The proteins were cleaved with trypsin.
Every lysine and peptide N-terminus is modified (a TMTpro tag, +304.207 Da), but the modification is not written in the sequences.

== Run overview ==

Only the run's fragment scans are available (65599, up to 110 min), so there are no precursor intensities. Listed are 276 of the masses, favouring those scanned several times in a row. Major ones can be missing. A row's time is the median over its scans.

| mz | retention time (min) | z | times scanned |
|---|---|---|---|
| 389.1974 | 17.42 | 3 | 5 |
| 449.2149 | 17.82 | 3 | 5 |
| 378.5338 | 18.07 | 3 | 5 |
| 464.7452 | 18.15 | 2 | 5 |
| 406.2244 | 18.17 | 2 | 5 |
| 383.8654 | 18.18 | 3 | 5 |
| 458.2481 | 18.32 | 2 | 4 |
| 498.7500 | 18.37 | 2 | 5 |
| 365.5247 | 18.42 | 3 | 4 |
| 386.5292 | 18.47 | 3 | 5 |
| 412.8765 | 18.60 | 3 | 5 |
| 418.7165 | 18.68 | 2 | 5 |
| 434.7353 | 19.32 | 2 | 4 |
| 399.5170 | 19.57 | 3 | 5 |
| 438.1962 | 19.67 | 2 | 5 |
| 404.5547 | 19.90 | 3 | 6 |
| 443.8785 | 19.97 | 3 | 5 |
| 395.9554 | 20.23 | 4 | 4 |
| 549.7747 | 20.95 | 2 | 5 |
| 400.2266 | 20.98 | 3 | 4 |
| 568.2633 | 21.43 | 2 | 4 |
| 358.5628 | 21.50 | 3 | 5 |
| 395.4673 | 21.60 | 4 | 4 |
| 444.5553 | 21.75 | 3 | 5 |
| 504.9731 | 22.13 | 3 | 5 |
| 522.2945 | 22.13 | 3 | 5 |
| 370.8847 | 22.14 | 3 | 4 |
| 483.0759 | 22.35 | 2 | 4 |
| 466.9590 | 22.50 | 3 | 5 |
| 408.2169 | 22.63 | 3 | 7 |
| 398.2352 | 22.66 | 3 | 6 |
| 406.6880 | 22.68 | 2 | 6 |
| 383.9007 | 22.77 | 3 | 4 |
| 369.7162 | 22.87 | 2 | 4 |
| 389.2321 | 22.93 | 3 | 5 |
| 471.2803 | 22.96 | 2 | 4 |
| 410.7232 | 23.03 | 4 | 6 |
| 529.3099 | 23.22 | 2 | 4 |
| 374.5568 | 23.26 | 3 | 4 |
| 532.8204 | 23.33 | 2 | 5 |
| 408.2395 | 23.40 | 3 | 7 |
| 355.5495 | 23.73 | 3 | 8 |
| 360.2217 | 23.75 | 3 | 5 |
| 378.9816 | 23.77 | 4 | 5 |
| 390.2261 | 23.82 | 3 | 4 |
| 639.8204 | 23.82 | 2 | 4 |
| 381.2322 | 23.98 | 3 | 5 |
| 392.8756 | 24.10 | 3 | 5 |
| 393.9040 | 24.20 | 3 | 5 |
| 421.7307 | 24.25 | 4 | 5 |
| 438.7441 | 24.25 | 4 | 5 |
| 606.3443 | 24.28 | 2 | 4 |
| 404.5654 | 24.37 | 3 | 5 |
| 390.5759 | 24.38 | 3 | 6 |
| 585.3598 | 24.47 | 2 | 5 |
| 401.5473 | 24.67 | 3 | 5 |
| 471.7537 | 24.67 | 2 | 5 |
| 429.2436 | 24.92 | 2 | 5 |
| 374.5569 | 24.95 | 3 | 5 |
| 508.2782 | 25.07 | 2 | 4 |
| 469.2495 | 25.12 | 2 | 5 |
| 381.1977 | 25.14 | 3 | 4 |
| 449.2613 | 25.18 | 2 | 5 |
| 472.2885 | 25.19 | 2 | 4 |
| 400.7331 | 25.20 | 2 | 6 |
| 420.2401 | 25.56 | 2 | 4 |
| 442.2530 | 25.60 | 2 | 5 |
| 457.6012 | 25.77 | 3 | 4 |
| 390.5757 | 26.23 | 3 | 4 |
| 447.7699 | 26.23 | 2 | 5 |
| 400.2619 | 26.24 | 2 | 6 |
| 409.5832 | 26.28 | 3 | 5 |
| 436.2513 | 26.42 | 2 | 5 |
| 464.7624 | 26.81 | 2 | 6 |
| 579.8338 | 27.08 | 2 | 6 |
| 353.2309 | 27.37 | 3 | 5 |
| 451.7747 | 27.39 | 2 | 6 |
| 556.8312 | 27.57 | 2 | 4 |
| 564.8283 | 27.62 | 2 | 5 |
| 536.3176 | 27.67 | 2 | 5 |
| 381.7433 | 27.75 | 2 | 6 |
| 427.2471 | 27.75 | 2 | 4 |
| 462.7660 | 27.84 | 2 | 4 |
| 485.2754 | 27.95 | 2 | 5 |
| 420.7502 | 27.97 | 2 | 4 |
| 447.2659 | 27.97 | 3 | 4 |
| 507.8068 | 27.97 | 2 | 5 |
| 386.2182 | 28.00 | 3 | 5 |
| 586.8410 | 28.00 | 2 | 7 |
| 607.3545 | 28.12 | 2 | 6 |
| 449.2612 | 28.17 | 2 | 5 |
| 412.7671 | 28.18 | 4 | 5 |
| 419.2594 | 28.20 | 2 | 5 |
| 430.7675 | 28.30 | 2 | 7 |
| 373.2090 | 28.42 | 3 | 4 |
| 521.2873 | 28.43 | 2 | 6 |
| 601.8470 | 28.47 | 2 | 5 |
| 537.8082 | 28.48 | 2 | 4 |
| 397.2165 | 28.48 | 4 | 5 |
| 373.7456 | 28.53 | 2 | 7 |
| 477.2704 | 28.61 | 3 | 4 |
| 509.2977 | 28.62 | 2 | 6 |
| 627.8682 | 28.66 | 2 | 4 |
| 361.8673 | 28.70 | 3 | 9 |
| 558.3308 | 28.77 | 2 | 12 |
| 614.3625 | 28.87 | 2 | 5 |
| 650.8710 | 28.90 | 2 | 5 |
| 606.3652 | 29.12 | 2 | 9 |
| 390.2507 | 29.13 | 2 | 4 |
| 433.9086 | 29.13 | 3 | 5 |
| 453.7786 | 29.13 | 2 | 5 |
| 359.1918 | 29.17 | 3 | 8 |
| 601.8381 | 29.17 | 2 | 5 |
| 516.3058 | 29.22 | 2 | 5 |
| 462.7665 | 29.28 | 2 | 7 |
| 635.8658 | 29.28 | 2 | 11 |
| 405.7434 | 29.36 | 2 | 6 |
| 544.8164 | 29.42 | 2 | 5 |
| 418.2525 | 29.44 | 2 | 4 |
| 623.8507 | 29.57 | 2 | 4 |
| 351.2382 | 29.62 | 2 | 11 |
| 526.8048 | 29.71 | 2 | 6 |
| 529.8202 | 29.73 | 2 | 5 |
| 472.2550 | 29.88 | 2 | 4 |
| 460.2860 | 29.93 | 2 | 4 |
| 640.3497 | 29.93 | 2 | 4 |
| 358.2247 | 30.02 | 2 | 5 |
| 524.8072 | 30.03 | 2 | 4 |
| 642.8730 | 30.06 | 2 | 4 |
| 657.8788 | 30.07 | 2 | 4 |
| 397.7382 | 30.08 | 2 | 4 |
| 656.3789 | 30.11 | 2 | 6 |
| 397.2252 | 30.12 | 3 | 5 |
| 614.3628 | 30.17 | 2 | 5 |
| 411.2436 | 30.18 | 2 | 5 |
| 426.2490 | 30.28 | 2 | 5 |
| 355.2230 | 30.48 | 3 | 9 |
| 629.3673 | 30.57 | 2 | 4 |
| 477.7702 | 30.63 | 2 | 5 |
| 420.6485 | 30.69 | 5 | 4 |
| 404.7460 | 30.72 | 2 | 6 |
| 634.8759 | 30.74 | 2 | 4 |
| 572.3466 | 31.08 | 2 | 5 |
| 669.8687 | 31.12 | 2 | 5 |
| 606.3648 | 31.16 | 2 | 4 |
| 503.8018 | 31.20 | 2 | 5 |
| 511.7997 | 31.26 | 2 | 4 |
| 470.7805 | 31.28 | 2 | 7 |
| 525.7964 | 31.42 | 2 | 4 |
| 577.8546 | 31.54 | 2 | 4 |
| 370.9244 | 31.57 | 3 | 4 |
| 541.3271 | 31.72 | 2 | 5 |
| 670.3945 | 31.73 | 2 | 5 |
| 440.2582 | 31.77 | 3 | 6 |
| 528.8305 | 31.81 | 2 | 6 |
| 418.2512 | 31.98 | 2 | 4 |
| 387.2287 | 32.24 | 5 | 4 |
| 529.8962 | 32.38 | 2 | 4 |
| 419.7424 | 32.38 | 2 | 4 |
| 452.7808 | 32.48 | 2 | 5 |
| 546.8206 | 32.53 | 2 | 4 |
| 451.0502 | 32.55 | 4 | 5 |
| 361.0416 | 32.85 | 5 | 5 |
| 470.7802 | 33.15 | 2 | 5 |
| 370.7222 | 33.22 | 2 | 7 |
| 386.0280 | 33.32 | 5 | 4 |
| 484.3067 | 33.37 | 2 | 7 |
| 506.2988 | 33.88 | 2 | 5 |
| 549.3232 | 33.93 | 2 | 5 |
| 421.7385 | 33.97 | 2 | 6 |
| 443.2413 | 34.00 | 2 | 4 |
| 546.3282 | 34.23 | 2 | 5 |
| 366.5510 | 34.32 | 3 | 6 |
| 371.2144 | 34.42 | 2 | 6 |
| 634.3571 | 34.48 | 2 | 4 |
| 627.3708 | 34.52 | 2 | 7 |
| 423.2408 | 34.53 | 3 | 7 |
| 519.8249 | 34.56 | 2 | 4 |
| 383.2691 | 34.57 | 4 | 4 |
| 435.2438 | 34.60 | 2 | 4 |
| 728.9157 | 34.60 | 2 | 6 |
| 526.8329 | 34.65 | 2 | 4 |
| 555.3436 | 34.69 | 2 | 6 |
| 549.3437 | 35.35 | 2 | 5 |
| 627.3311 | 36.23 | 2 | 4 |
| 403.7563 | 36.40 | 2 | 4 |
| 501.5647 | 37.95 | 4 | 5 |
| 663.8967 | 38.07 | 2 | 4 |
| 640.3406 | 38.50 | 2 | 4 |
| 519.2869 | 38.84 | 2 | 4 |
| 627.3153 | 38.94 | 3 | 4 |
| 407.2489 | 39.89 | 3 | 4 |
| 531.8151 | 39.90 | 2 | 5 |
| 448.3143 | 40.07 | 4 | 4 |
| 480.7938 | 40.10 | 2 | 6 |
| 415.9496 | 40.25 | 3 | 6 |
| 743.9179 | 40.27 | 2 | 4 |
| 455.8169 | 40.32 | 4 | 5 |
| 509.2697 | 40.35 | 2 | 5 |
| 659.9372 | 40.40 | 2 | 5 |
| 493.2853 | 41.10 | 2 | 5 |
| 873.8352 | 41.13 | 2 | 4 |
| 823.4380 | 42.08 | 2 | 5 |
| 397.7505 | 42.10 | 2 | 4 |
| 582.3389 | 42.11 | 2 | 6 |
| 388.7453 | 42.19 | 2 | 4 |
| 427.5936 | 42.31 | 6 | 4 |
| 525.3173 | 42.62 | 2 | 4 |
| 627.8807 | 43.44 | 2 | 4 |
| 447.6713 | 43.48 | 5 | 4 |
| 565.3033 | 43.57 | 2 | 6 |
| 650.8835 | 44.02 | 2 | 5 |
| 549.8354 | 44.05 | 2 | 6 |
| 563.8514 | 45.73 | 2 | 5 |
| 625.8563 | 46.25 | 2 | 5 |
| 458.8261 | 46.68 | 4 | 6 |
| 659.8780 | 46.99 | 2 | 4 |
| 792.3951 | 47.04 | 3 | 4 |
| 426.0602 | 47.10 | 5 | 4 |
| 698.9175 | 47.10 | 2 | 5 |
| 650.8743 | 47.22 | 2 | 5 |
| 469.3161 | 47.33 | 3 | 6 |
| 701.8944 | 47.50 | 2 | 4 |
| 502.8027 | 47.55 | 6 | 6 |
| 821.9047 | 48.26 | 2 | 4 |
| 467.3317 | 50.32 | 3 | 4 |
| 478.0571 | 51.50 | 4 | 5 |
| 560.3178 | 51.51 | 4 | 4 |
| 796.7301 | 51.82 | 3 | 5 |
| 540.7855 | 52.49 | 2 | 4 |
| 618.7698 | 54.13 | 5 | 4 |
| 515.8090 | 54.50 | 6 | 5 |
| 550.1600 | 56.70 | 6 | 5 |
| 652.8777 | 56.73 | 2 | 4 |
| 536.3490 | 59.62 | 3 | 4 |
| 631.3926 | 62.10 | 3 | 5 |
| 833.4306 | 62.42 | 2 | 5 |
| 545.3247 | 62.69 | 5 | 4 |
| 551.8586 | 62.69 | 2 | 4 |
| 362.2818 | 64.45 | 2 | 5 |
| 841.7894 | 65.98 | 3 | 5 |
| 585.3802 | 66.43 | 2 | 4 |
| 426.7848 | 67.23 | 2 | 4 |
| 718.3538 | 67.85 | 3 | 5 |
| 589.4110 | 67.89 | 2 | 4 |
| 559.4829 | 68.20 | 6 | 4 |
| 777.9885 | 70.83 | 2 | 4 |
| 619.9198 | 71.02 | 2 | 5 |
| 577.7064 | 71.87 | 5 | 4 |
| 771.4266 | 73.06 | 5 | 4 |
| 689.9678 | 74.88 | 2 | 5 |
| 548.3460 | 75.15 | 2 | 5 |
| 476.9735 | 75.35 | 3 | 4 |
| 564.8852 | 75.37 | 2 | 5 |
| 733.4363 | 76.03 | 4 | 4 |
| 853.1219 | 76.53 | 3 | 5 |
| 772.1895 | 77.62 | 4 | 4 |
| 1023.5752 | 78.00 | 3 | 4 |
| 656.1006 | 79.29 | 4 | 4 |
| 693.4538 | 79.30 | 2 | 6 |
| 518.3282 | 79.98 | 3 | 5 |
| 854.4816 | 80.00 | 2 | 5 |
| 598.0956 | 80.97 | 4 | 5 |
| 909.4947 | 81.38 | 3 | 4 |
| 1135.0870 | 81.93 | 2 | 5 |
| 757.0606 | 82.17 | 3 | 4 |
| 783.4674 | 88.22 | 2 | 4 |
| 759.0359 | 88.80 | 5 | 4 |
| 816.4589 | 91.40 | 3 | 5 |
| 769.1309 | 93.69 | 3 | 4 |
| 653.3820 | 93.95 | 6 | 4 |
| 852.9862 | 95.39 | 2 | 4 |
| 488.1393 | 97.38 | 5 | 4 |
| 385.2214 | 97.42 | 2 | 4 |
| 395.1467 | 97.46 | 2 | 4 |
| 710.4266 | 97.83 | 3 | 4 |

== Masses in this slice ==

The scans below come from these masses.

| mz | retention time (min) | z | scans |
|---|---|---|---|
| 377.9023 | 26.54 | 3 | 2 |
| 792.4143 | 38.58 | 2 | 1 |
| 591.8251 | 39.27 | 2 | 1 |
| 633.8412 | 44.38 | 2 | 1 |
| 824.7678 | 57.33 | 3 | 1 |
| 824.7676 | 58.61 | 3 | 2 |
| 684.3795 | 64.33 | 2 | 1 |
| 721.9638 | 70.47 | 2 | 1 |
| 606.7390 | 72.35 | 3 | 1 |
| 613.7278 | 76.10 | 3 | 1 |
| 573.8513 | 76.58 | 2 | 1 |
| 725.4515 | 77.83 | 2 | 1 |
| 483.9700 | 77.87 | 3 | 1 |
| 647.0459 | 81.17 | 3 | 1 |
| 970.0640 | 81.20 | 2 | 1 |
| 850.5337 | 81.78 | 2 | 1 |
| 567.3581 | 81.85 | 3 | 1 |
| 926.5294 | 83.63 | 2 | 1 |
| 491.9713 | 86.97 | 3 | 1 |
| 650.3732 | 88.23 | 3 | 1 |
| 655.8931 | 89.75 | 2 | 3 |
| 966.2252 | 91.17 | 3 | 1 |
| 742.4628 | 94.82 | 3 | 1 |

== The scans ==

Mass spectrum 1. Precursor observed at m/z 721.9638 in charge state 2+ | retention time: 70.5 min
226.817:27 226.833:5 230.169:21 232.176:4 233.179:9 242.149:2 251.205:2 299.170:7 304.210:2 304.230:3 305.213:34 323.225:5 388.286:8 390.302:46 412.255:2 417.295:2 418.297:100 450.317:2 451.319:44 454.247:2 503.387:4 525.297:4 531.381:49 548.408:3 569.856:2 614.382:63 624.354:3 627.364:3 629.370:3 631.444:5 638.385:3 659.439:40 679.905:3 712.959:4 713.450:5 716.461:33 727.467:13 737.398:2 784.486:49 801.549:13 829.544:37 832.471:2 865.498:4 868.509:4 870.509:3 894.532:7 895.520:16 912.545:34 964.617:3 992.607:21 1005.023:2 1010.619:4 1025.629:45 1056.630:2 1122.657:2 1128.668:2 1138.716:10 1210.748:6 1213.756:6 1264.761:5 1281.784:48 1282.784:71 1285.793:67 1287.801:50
Assignment: IIQGIYK
Confidence: 99%
Not ruled out: none close
Fragment ions:
b1	418.297
y2	614.382
b2	531.381
y4	784.486
a1	390.302
y6	1025.629
y1	451.319
b3	659.439
b5	829.544
cleaved tag	305.213
y5	912.545
b4	716.461
b6	992.607
y5-NH3	895.520
y3	727.467
a5	801.549
internal IQG	299.170
a3	631.444
prec-NH3++	713.450
a2	503.387
prec-H2O++	712.959
a6	964.617
internal IQGI	412.255
internal IQ	242.149

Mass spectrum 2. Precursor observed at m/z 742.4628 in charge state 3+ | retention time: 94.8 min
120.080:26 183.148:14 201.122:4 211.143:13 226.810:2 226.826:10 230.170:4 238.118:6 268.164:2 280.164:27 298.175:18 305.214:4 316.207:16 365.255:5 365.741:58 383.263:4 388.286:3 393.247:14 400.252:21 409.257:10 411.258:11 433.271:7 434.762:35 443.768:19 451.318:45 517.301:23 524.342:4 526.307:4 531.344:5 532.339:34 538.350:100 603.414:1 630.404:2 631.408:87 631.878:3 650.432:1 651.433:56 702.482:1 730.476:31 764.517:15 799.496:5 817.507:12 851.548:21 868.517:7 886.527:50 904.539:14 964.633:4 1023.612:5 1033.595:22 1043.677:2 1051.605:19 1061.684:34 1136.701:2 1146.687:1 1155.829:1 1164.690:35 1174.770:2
Assignment: GAVVVSSFLPLSLISK
Confidence: 99%
Not ruled out: none close
Fragment ions:
y2	538.350
b4	631.408
y3	651.433
b7-H2O	886.527
y1	451.318
b9	1164.690
y7	1061.684
b3	532.339
b5	730.476
internal PLS-H2O	280.164
imm(F)	120.080
b8-H2O	1033.595
y5	851.548
b8	1051.605
internal PLS	298.175
y4	764.517
b7	904.539
internal LP-CO	183.148
internal LP	211.143
b6	817.507
internal LPLS	411.258
b2	433.271
b6-H2O	799.496
y7++	531.344
a8	1023.612
internal PLSLI	524.342
internal LS	201.122
y6	964.633
cleaved tag	305.214
a9	1136.701
y7-H2O	1043.677
y8	1174.770
a4	603.414
a5	702.482
b9-H2O	1146.687

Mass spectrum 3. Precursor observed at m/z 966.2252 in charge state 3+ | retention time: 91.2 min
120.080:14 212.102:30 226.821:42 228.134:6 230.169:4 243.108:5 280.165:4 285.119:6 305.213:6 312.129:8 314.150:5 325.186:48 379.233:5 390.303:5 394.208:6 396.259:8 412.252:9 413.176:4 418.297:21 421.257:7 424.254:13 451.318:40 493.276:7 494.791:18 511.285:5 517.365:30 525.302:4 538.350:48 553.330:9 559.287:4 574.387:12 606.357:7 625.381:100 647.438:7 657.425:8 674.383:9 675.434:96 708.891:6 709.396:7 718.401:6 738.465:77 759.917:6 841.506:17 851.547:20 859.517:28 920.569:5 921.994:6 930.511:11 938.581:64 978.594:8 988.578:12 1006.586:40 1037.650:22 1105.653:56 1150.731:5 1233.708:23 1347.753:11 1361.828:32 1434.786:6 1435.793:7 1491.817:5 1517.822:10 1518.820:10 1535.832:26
Assignment: LVGTPSFVQNSTPNLVSILSSK
Confidence: 99%
Not ruled out: none close
Fragment ions:
y3	625.381
b4	675.434
y4	738.465
y6	938.581
b8	1105.653
internal PNL	325.186
y2	538.350
b7	1006.586
y1	451.318
y10	1361.828
b2	517.365
internal PN	212.102
b6	859.517
b12	1535.832
b9	1233.708
y7	1037.650
b1	418.297
y5	851.547
b6-H2O	841.506
imm(F)	120.080
internal PNLV	424.254
b3	574.387
b7-H2O	988.578
b10	1347.753
b12-NH3	1518.820
b12-H2O	1517.822
b4-H2O	657.425
a7	978.594
b11 M+1	1435.793
a4	647.438
b11	1434.786
cleaved tag	305.213
internal VQ	228.134
y8	1150.731
a1	390.303
y6-H2O	920.569
internal PNLVS	511.285
internal QN	243.108
internal PSFVQ	559.287

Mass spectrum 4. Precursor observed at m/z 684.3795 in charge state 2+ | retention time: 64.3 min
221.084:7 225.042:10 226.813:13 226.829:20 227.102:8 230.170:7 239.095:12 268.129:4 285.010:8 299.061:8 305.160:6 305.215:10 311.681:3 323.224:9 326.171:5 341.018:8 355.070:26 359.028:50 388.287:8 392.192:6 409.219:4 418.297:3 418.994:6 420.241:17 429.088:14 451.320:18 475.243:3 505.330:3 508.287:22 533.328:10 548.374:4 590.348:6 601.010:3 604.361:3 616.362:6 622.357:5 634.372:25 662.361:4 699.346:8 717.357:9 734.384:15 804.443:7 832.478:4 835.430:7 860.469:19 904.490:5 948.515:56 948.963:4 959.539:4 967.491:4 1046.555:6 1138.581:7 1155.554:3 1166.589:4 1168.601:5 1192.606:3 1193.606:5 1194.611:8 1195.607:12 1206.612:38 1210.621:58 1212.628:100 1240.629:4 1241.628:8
Assignment: DLTPEVSFR
Confidence: 99%
Not ruled out: none close
Fragment ions:
y8	948.515
b3	634.372
y4	508.287
b5	860.469
b1	420.241
y6	734.384
cleaved tag	305.215
b2	533.328
y6-NH3	717.357
y7	835.430
y3-NH3	392.192
b3-H2O	616.362
y2-NH3	305.160
internal PEV	326.171
a5	832.478
b6	959.539
y3	409.219
a2	505.330

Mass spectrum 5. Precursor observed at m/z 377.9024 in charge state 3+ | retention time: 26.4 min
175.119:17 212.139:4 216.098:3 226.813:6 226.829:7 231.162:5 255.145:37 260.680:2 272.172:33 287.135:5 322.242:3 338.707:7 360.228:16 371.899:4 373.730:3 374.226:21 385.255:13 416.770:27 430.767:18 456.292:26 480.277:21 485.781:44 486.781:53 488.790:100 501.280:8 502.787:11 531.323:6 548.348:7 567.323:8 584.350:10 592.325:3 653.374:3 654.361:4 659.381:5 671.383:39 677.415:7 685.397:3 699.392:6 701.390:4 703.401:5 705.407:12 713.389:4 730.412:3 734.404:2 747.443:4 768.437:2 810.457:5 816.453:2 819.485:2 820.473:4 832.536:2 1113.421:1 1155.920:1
Assignment: RSQAIPR
Confidence: 99%
Not ruled out: none close
Fragment ions:
y6	671.383
y2-NH3	255.145
y2	272.172
y4	456.292
b4++	374.226
b5++	430.767
y1	175.119
y3	385.255
y5	584.350
y5-NH3	567.323
b3++	338.707
b2	548.348
b2-NH3	531.323
b3-NH3	659.381
b1++	231.162
internal SQA	287.135
b4	747.443
prec-H2O+++	371.899
y6-NH3	654.361
b4-NH3	730.412
y6-H2O	653.374
internal SQ	216.098

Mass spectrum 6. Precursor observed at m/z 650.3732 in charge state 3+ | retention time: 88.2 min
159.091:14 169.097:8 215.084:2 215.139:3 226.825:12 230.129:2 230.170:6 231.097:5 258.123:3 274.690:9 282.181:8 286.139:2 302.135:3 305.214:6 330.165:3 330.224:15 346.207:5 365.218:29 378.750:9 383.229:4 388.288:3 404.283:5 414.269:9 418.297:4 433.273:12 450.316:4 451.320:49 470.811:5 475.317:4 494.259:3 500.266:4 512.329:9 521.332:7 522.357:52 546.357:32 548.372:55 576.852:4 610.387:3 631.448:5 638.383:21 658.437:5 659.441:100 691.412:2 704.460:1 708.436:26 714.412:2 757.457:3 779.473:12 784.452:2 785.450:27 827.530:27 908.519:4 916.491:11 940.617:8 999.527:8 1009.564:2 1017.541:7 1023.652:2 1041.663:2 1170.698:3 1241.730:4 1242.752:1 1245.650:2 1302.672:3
Assignment: LGYFMTLDGVPK
Confidence: 99%
Not ruled out: none close
Fragment ions:
y2	548.372
y1	451.320
b4	785.450
b3	638.383
b5	916.491
y2++	274.690
b6-H2O	999.527
b6	1017.541
cleaved tag	305.214
b1	418.297
b2	475.317
a3	610.387
internal TLD	330.165
b9	1302.672
a4	757.457
b8	1245.650
internal LDG	286.139
y4	704.460

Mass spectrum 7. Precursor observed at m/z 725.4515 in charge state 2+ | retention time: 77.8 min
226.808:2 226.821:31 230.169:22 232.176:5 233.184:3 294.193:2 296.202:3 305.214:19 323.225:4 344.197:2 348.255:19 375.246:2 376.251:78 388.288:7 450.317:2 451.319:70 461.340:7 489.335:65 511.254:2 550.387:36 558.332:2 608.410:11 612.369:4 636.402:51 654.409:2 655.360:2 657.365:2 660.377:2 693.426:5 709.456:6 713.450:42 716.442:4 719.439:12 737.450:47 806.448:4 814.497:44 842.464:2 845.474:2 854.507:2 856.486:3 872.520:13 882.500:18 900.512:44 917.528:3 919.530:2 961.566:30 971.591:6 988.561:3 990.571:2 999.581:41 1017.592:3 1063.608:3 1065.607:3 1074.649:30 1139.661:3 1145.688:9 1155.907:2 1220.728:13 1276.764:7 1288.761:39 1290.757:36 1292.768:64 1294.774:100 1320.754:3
Assignment: ALFTYVK
Confidence: 99%
Not ruled out: none close
Fragment ions:
b1	376.251
y1	451.319
b2	489.335
b3	636.402
b4	737.450
y4	814.497
b5	900.512
y3	713.450
b6	999.581
y2	550.387
y5	961.566
y6	1074.649
a1	348.255
cleaved tag	305.214
b5-H2O	882.500
a5	872.520
b4-H2O	719.439
a3	608.410
a2	461.340
a6	971.591
a4	709.456
prec-H2O++	716.442
internal FTYV	511.254

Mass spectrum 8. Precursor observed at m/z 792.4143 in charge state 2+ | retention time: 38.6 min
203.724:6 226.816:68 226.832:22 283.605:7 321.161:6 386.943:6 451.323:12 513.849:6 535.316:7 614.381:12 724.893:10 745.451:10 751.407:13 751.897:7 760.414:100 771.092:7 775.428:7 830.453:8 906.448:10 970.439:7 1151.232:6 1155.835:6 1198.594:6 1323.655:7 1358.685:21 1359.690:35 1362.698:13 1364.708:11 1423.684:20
Assignment: SM[Oxidation]NTTDYK
Confidence: 90%
Not ruled out: none close
Fragment ions:
prec-CH4SO++	760.414
y1	451.323
y2	614.381
b6-CH4SO	906.448
y4	830.453
b6	970.439

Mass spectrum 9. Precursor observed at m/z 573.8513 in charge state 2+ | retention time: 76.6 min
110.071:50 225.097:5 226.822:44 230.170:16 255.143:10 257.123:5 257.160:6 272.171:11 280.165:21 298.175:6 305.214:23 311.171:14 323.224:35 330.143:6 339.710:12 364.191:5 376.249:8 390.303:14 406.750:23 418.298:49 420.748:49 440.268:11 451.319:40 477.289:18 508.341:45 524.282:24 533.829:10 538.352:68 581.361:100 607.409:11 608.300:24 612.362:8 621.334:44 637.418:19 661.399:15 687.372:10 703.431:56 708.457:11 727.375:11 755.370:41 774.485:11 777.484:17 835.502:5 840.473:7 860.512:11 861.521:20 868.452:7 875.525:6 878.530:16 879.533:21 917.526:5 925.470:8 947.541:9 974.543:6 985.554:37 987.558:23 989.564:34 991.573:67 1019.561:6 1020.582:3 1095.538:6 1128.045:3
Assignment: LGWLTPR
Confidence: 85%
Not ruled out: other (15%)
Fragment ions:
b1	418.298
cleaved tag	305.214
b3	661.399
a1	390.303
b4	774.485
y2	272.171
y2-NH3	255.143
b5	875.525
Probably co-isolated: LYPVTMAVSK (3+, m/z 573.01): y1 451.319, y2 538.352, b2 581.361, y3 637.418, y4 708.457, b4 777.484, b5 878.530

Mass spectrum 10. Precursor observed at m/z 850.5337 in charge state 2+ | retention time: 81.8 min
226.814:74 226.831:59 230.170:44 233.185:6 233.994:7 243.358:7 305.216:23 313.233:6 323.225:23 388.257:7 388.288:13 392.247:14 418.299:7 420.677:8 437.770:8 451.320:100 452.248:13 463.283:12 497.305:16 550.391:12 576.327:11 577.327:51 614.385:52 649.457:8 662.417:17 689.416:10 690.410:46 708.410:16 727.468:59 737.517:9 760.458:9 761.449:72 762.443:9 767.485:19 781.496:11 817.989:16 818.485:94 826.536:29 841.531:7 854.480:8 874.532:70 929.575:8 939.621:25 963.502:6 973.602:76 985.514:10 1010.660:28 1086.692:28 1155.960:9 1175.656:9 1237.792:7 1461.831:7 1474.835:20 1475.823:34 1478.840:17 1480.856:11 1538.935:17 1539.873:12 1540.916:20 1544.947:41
Assignment: SANIALVLYK
Confidence: 99%
Not ruled out: none close
Fragment ions:
y1	451.320
b7	973.602
b5	761.449
b6	874.532
y3	727.468
y2	614.385
b3	577.327
b4	690.410
y4	826.536
y6	1010.660
b8	1086.692
y5	939.621
cleaved tag	305.216
a4	662.417
b1	392.247
b2	463.283
y8	1237.792
prec-H2O++	841.531

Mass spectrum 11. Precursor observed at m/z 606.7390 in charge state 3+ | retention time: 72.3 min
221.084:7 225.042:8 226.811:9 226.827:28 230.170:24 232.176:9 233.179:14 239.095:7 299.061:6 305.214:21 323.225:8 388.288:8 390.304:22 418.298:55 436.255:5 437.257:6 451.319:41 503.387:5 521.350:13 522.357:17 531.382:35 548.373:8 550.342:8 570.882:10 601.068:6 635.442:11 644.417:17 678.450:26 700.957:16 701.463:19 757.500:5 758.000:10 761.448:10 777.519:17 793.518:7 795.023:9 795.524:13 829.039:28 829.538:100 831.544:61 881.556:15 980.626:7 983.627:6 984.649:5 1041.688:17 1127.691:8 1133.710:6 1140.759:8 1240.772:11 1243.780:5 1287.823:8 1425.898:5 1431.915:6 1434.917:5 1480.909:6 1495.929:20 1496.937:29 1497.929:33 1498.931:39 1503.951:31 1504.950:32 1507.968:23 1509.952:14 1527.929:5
Assignment: LIFVGTKK
Confidence: 99%
Not ruled out: none close
Fragment ions:
b1	418.298
y1	451.319
b2	531.382
b3	678.450
a1	390.304
cleaved tag	305.214
y7++ M+1	701.463
y4	1041.688
y6++	644.417
b4	777.519
y7++	700.957
y4++	521.350
y5++	570.882
y6	1287.823
y5	1140.759
prec-NH3+++	601.068
a2	503.387

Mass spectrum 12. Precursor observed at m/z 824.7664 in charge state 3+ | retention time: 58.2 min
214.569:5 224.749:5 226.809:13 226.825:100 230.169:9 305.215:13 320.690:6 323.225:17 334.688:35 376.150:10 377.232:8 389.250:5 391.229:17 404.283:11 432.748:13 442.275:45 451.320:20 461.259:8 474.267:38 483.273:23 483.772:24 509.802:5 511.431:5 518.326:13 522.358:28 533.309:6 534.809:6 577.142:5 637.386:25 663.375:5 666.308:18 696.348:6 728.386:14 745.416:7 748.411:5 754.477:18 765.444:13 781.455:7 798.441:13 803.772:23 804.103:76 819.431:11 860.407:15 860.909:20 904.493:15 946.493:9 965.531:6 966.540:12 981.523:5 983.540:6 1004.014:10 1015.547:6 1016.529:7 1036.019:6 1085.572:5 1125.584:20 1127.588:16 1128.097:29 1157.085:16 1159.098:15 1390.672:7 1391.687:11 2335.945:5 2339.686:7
Assignment: HPEITTVPYDSYQN[Deamidated]AK
Confidence: 99%
Not ruled out: none close
Fragment ions:
b1	442.275
b3++	334.688
y2	522.358
y3	637.386
b6-H2O++ M+1	483.772
b6-H2O++	483.273
y1	451.320
b4++	391.229
cleaved tag	305.215
b5-H2O++	432.748
y4	765.444
internal PYD	376.150
b4	781.455
y9	1390.672
b6-H2O	965.531
b6	983.540
y6	1015.547
y4-NH3	748.411

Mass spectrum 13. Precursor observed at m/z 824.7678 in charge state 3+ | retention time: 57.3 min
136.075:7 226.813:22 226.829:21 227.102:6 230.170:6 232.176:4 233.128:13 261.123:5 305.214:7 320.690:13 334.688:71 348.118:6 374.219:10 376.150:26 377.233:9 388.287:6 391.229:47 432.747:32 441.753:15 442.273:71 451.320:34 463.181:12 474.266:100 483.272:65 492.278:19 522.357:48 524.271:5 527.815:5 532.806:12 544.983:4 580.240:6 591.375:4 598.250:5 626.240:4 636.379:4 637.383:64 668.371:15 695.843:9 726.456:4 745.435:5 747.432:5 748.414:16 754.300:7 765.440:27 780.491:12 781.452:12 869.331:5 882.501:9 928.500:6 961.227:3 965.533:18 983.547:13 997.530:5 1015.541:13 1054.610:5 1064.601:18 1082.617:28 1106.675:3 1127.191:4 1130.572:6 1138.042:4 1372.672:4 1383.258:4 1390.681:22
Same precursor as scan 12. Recurring here: that scan's b4++, b6, y1, y2, y3, y4, y6 and y9.
Assignment: HPEITTVPYDSYQN[Deamidated]AK
Confidence: 99%
Not ruled out: none close
Fragment ions:
b1	442.273
b3++	334.688
b6-H2O++	483.272
y3	637.383
y2	522.357
b4++	391.229
y1	451.320
b5-H2O++	432.747
b7	1082.617
y4	765.440
internal PYD	376.150
y9	1390.681
b6++	492.278
b7-H2O	1064.601
b6-H2O	965.533
y4-NH3	748.414
b3	668.371
b5++	441.753
y6	1015.541
b6	983.547
internal PY-CO	233.128
b4	781.452
internal PYDS	463.181
b7-H2O++	532.806
y9++	695.843
b5	882.501
cleaved tag	305.214
imm(Y)	136.075
internal PYDSYQ	754.300
y7	1130.572
y5	928.500
internal PE	227.102
y4-H2O	747.432
internal PY	261.123
y6-H2O	997.530
y9-H2O	1372.672

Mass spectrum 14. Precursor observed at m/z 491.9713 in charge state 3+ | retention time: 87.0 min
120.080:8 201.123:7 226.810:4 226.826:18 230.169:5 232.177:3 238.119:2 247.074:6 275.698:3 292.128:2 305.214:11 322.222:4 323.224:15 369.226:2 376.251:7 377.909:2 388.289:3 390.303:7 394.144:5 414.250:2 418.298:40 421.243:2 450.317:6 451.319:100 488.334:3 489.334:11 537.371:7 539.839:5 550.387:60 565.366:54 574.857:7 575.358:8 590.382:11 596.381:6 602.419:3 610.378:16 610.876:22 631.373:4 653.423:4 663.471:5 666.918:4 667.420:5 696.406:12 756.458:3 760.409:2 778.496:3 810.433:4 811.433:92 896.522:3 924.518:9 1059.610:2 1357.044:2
Assignment: LFMDIVK
Confidence: 99%
Not ruled out: none close
Fragment ions:
y1	451.319
b4	811.433
y2	550.387
b2	565.366
b1	418.298
b3	696.406
cleaved tag	305.214
b5	924.518
imm(F)	120.080
a1	390.303
a2	537.371
internal MD	247.074
internal FMD	394.144
y3	663.471
a5	896.522
y4	778.496
y2++	275.698

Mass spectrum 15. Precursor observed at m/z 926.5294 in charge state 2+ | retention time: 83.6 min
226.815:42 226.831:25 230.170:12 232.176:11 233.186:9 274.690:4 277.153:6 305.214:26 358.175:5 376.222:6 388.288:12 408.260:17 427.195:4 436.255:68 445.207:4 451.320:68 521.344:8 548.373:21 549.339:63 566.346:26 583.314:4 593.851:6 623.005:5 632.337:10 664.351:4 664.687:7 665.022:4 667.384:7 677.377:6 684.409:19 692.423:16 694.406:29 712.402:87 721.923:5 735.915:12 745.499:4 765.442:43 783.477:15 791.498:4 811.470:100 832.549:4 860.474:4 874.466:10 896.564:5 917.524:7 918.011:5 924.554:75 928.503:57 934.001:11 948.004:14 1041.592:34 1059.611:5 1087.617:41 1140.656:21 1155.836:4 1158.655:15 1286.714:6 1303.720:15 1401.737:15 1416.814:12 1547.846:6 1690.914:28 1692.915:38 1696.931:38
Assignment: MLYVIYAQDK
Confidence: 99%
Not ruled out: none close
Fragment ions:
b4	811.470
b3	712.402
b5	924.554
b1	436.255
y1	451.320
b2	549.339
y5	928.503
y4	765.442
b6	1087.617
y6	1041.592
y3	694.406
y2	566.346
cleaved tag	305.214
y7	1140.656
a3	684.409
a1	408.260
b7	1158.655
y8	1303.720
b9	1401.737
a4	783.477
y9	1416.814
a2	521.344
prec-H2O++	917.524
b8	1286.714
internal LYV	376.222
internal LY	277.153
y3-NH3	677.377
a5	896.564
prec-NH3++	918.011

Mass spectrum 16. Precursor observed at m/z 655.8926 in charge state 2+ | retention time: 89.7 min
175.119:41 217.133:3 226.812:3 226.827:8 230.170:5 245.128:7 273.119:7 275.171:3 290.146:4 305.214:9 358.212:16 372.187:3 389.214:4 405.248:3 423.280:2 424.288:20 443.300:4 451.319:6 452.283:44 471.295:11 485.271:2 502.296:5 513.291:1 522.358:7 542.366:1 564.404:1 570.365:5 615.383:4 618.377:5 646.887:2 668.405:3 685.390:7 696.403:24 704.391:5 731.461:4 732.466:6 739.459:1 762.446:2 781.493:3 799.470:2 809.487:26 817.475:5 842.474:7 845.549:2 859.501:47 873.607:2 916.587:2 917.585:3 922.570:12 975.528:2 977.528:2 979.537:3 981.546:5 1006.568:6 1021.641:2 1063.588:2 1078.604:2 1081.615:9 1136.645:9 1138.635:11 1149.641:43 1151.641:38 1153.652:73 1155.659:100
Assignment: FPFLLVDR
Confidence: 99%
Not ruled out: none close
Fragment ions:
y7	859.501
b1	452.283
y1	175.119
b4	809.487
b3	696.403
a1	424.288
internal PFL	358.212
b5	922.570
internal PFLL	471.295
cleaved tag	305.214
y7-NH3	842.474
y2-NH3	273.119
internal PFLLVD	685.390
internal PFLLV	570.365
y4	502.296
y5	615.383
y2	290.146
y3	389.214
a4	781.493
y3-NH3	372.187
a3	668.405
prec-H2O++	646.887
y4-NH3	485.271
y6	762.446
b6	1021.641

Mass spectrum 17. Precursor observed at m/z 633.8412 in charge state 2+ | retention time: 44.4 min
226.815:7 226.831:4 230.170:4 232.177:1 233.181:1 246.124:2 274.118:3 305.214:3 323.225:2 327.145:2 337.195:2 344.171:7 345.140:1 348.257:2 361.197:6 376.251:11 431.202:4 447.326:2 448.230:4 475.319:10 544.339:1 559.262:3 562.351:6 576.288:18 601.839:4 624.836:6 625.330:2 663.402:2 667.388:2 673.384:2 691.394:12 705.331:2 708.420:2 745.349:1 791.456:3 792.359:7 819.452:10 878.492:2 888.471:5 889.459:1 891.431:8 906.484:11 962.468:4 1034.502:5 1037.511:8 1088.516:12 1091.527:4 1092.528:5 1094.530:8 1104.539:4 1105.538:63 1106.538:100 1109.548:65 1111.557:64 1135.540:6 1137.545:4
Assignment: AVSEQSWR
Confidence: 99%
Not ruled out: none close
Fragment ions:
y4	576.288
b4	691.394
b1	376.251
b6	906.484
b5	819.452
b2	475.319
y7	891.431
y2-NH3	344.171
y6	792.359
prec-H2O++	624.836
y2	361.197
b3	562.351
b6-H2O	888.471
y3-NH3	431.202
y3	448.230
cleaved tag	305.214
a5	791.456
y4-NH3	559.262
a1	348.257
a6	878.492
a4	663.402
y5	705.331
a2	447.326
prec-NH3++	625.330
b4-H2O	673.384
internal SEQ	345.140
b6-NH3	889.459
b3-H2O	544.339

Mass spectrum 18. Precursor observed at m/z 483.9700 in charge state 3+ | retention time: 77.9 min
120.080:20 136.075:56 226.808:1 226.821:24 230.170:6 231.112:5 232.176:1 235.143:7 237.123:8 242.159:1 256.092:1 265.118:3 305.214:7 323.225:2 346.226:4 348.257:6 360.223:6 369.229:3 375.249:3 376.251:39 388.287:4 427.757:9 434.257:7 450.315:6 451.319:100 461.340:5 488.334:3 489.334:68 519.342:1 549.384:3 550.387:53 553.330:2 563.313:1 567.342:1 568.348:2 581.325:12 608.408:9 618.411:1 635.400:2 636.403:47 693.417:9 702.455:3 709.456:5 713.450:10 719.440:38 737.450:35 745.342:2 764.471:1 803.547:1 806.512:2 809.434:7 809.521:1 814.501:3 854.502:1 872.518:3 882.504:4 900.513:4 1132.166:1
Same neutral mass as scan 7, in a different charge state and at about the same time. The peaks in common include that scan's b2, b3, b4, b5, y1, y2, y3 and y4.
Assignment: ALFTYVK
Confidence: 99%
Not ruled out: none close
Fragment ions:
y1	451.319
b2	489.334
imm(Y)	136.075
y2	550.387
b3	636.403
b1	376.251
b4-H2O	719.440
b4	737.450
imm(F)	120.080
y3	713.450
a3	608.408
internal TY-CO	237.123
cleaved tag	305.214
a1	348.257
a2	461.340
a4	709.456
b5	900.513
b5-H2O	882.504
a5	872.518
y4	814.501
internal TY	265.118

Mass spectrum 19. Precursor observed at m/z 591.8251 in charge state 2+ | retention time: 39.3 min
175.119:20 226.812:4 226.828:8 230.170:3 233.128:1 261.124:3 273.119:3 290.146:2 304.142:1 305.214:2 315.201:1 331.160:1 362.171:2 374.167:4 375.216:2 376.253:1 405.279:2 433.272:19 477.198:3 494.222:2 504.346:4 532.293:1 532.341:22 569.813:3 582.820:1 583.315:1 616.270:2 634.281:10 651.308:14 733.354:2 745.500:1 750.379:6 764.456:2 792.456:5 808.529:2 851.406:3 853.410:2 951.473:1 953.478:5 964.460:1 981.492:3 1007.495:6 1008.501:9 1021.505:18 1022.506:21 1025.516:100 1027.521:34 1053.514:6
Assignment: QVPYTDR
Confidence: 95%
Not ruled out: none close
Fragment ions:
b2	532.341
y1	175.119
b1	433.272
y5	651.308
y5-NH3	634.281
y6	750.379
b4	792.456
a2	504.346
y3-NH3	374.167
y2-NH3	273.119
internal PYTD	477.198
a1	405.279
cleaved tag	305.214
internal PYT	362.171
y2	290.146
a4	764.456
y6-NH3	733.354
prec-NH3++	583.315
prec-H2O++	582.820

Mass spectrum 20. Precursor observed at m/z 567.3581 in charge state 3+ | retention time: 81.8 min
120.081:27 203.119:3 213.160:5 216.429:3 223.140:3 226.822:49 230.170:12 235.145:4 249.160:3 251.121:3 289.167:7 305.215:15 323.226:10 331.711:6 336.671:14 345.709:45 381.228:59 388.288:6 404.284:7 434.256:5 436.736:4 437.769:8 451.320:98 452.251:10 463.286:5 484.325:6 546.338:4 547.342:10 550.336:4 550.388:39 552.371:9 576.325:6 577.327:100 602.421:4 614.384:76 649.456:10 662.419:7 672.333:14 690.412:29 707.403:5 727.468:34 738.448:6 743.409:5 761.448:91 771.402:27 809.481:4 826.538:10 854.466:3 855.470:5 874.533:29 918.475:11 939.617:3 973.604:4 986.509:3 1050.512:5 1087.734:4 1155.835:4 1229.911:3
The same neutral mass as scan 10, at another charge and at about the same time. The peaks in common include scan 10's b5, b6, b7, y1, y2, y3, y4 and y5.
Assignment: SANIALVLYK
Confidence: 99%
Not ruled out: none close
Fragment ions:
b3	577.327
y1	451.320
b5	761.448
y2	614.384
y3	727.468
b4	690.412
b6	874.533
cleaved tag	305.215
y4	826.538
a4	662.419
b2	463.286
internal LV	213.160
b7	973.604
y5	939.617

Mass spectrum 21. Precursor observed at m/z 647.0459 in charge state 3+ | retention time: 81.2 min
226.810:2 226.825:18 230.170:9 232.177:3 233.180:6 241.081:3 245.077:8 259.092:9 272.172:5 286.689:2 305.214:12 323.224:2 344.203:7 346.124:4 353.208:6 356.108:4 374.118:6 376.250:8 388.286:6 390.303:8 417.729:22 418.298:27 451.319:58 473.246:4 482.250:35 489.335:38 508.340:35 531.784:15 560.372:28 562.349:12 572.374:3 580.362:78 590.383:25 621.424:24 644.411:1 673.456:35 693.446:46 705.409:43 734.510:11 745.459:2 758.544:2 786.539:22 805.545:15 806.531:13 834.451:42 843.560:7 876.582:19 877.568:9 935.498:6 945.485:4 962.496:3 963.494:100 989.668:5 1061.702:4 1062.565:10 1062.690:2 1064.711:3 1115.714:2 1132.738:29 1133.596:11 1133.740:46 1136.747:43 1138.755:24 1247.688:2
Assignment: ALTDEEVALLEK
Confidence: 99%
Not ruled out: none close
Fragment ions:
b6	963.494
y2	580.362
y1	451.319
y3	693.446
b4	705.409
b5	834.451
b2	489.335
b3	590.383
y4	806.531
cleaved tag	305.214
y2-H2O	562.349
b8	1133.596
b7	1062.565
y5	877.568
internal EE	259.092
b1	376.250
internal DE	245.077
internal DEE	374.118
a6	935.498
internal DEE-H2O	356.108
b6-H2O	945.485
internal TDE	346.124
b3-H2O	572.374
internal EE-H2O	241.081

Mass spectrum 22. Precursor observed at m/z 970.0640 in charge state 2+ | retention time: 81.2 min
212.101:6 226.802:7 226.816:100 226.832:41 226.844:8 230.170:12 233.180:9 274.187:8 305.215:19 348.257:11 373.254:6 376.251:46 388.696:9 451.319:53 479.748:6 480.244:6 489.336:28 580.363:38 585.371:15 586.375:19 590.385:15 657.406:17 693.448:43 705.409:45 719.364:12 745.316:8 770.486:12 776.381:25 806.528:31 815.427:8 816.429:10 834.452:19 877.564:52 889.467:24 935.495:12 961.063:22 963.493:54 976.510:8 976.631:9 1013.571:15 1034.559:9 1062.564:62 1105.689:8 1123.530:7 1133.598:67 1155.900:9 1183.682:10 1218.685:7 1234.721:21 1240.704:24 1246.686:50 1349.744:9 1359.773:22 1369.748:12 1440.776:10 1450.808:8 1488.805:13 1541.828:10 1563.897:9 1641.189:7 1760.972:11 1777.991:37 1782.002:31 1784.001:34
The same neutral mass as scan 21, at another charge and at about the same time. Shared peaks include scan 21's b6, b7, b8, y1, y2, y3, y4 and y5.
Assignment: ALTDEEVALLEK
Confidence: 99%
Not ruled out: none close
Fragment ions:
b8	1133.598
b7	1062.564
b6	963.493
y1	451.319
y5	877.564
b9	1246.686
b1	376.251
b4	705.409
y3	693.448
y2	580.363
y4	806.528
b2	489.336
prec-H2O++	961.063
b10	1359.773
y8	1234.721
b5	834.452
cleaved tag	305.215
b3	590.385
b11	1488.805
a6	935.495
a1	348.257
b5-H2O	816.429
y6	976.631
y9	1349.744
y11	1563.897
y10	1450.808
y7	1105.689
a9	1218.685

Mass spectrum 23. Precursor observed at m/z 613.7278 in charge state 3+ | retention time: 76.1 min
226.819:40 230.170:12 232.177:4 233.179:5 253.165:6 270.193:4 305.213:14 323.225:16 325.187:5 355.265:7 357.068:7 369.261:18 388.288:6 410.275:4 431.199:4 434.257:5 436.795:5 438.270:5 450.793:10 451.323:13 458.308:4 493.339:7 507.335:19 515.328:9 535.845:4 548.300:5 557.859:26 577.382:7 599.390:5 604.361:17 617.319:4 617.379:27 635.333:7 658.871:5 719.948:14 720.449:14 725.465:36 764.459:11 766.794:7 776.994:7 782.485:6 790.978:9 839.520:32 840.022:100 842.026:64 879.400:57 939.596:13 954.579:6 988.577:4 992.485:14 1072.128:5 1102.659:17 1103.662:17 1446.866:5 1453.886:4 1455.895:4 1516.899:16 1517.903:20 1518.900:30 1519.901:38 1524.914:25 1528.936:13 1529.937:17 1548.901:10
Assignment: KYLTPIGGLIR
Confidence: 99%
Not ruled out: none close
Fragment ions:
y7	725.465
b4++	557.859
b3++	507.335
b1++	369.261
y10 M+1	1103.662
y10	1102.659
b8++ M+1	720.449
cleaved tag	305.213
b8++	719.948
y9	939.596
b2++	450.793
y5	515.328
y2-H2O	270.193
y4	458.308

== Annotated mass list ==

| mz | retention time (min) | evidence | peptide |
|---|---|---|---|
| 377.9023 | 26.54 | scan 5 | RSQAIPR |
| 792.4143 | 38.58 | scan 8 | SM[Oxidation]NTTDYK |
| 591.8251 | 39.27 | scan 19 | QVPYTDR |
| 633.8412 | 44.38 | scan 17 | AVSEQSWR |
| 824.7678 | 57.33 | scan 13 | HPEITTVPYDSYQN[Deamidated]AK |
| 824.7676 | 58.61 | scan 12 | HPEITTVPYDSYQN[Deamidated]AK |
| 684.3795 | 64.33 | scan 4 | DLTPEVSFR |
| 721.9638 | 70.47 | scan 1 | IIQGIYK |
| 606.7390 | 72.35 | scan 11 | LIFVGTKK |
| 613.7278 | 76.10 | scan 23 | KYLTPIGGLIR |
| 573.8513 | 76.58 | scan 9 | LGWLTPR |
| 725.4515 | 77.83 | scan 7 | ALFTYVK |
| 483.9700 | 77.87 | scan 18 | ALFTYVK |
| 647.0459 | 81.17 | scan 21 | ALTDEEVALLEK |
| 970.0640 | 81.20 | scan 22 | ALTDEEVALLEK |
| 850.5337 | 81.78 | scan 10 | SANIALVLYK |
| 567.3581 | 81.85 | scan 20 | SANIALVLYK |
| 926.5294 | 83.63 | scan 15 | MLYVIYAQDK |
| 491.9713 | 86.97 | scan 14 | LFMDIVK |
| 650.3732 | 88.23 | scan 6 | LGYFMTLDGVPK |
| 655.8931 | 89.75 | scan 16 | FPFLLVDR |
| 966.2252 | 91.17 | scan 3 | LVGTPSFVQNSTPNLVSILSSK |
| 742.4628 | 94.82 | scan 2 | GAVVVSSFLPLSLISK |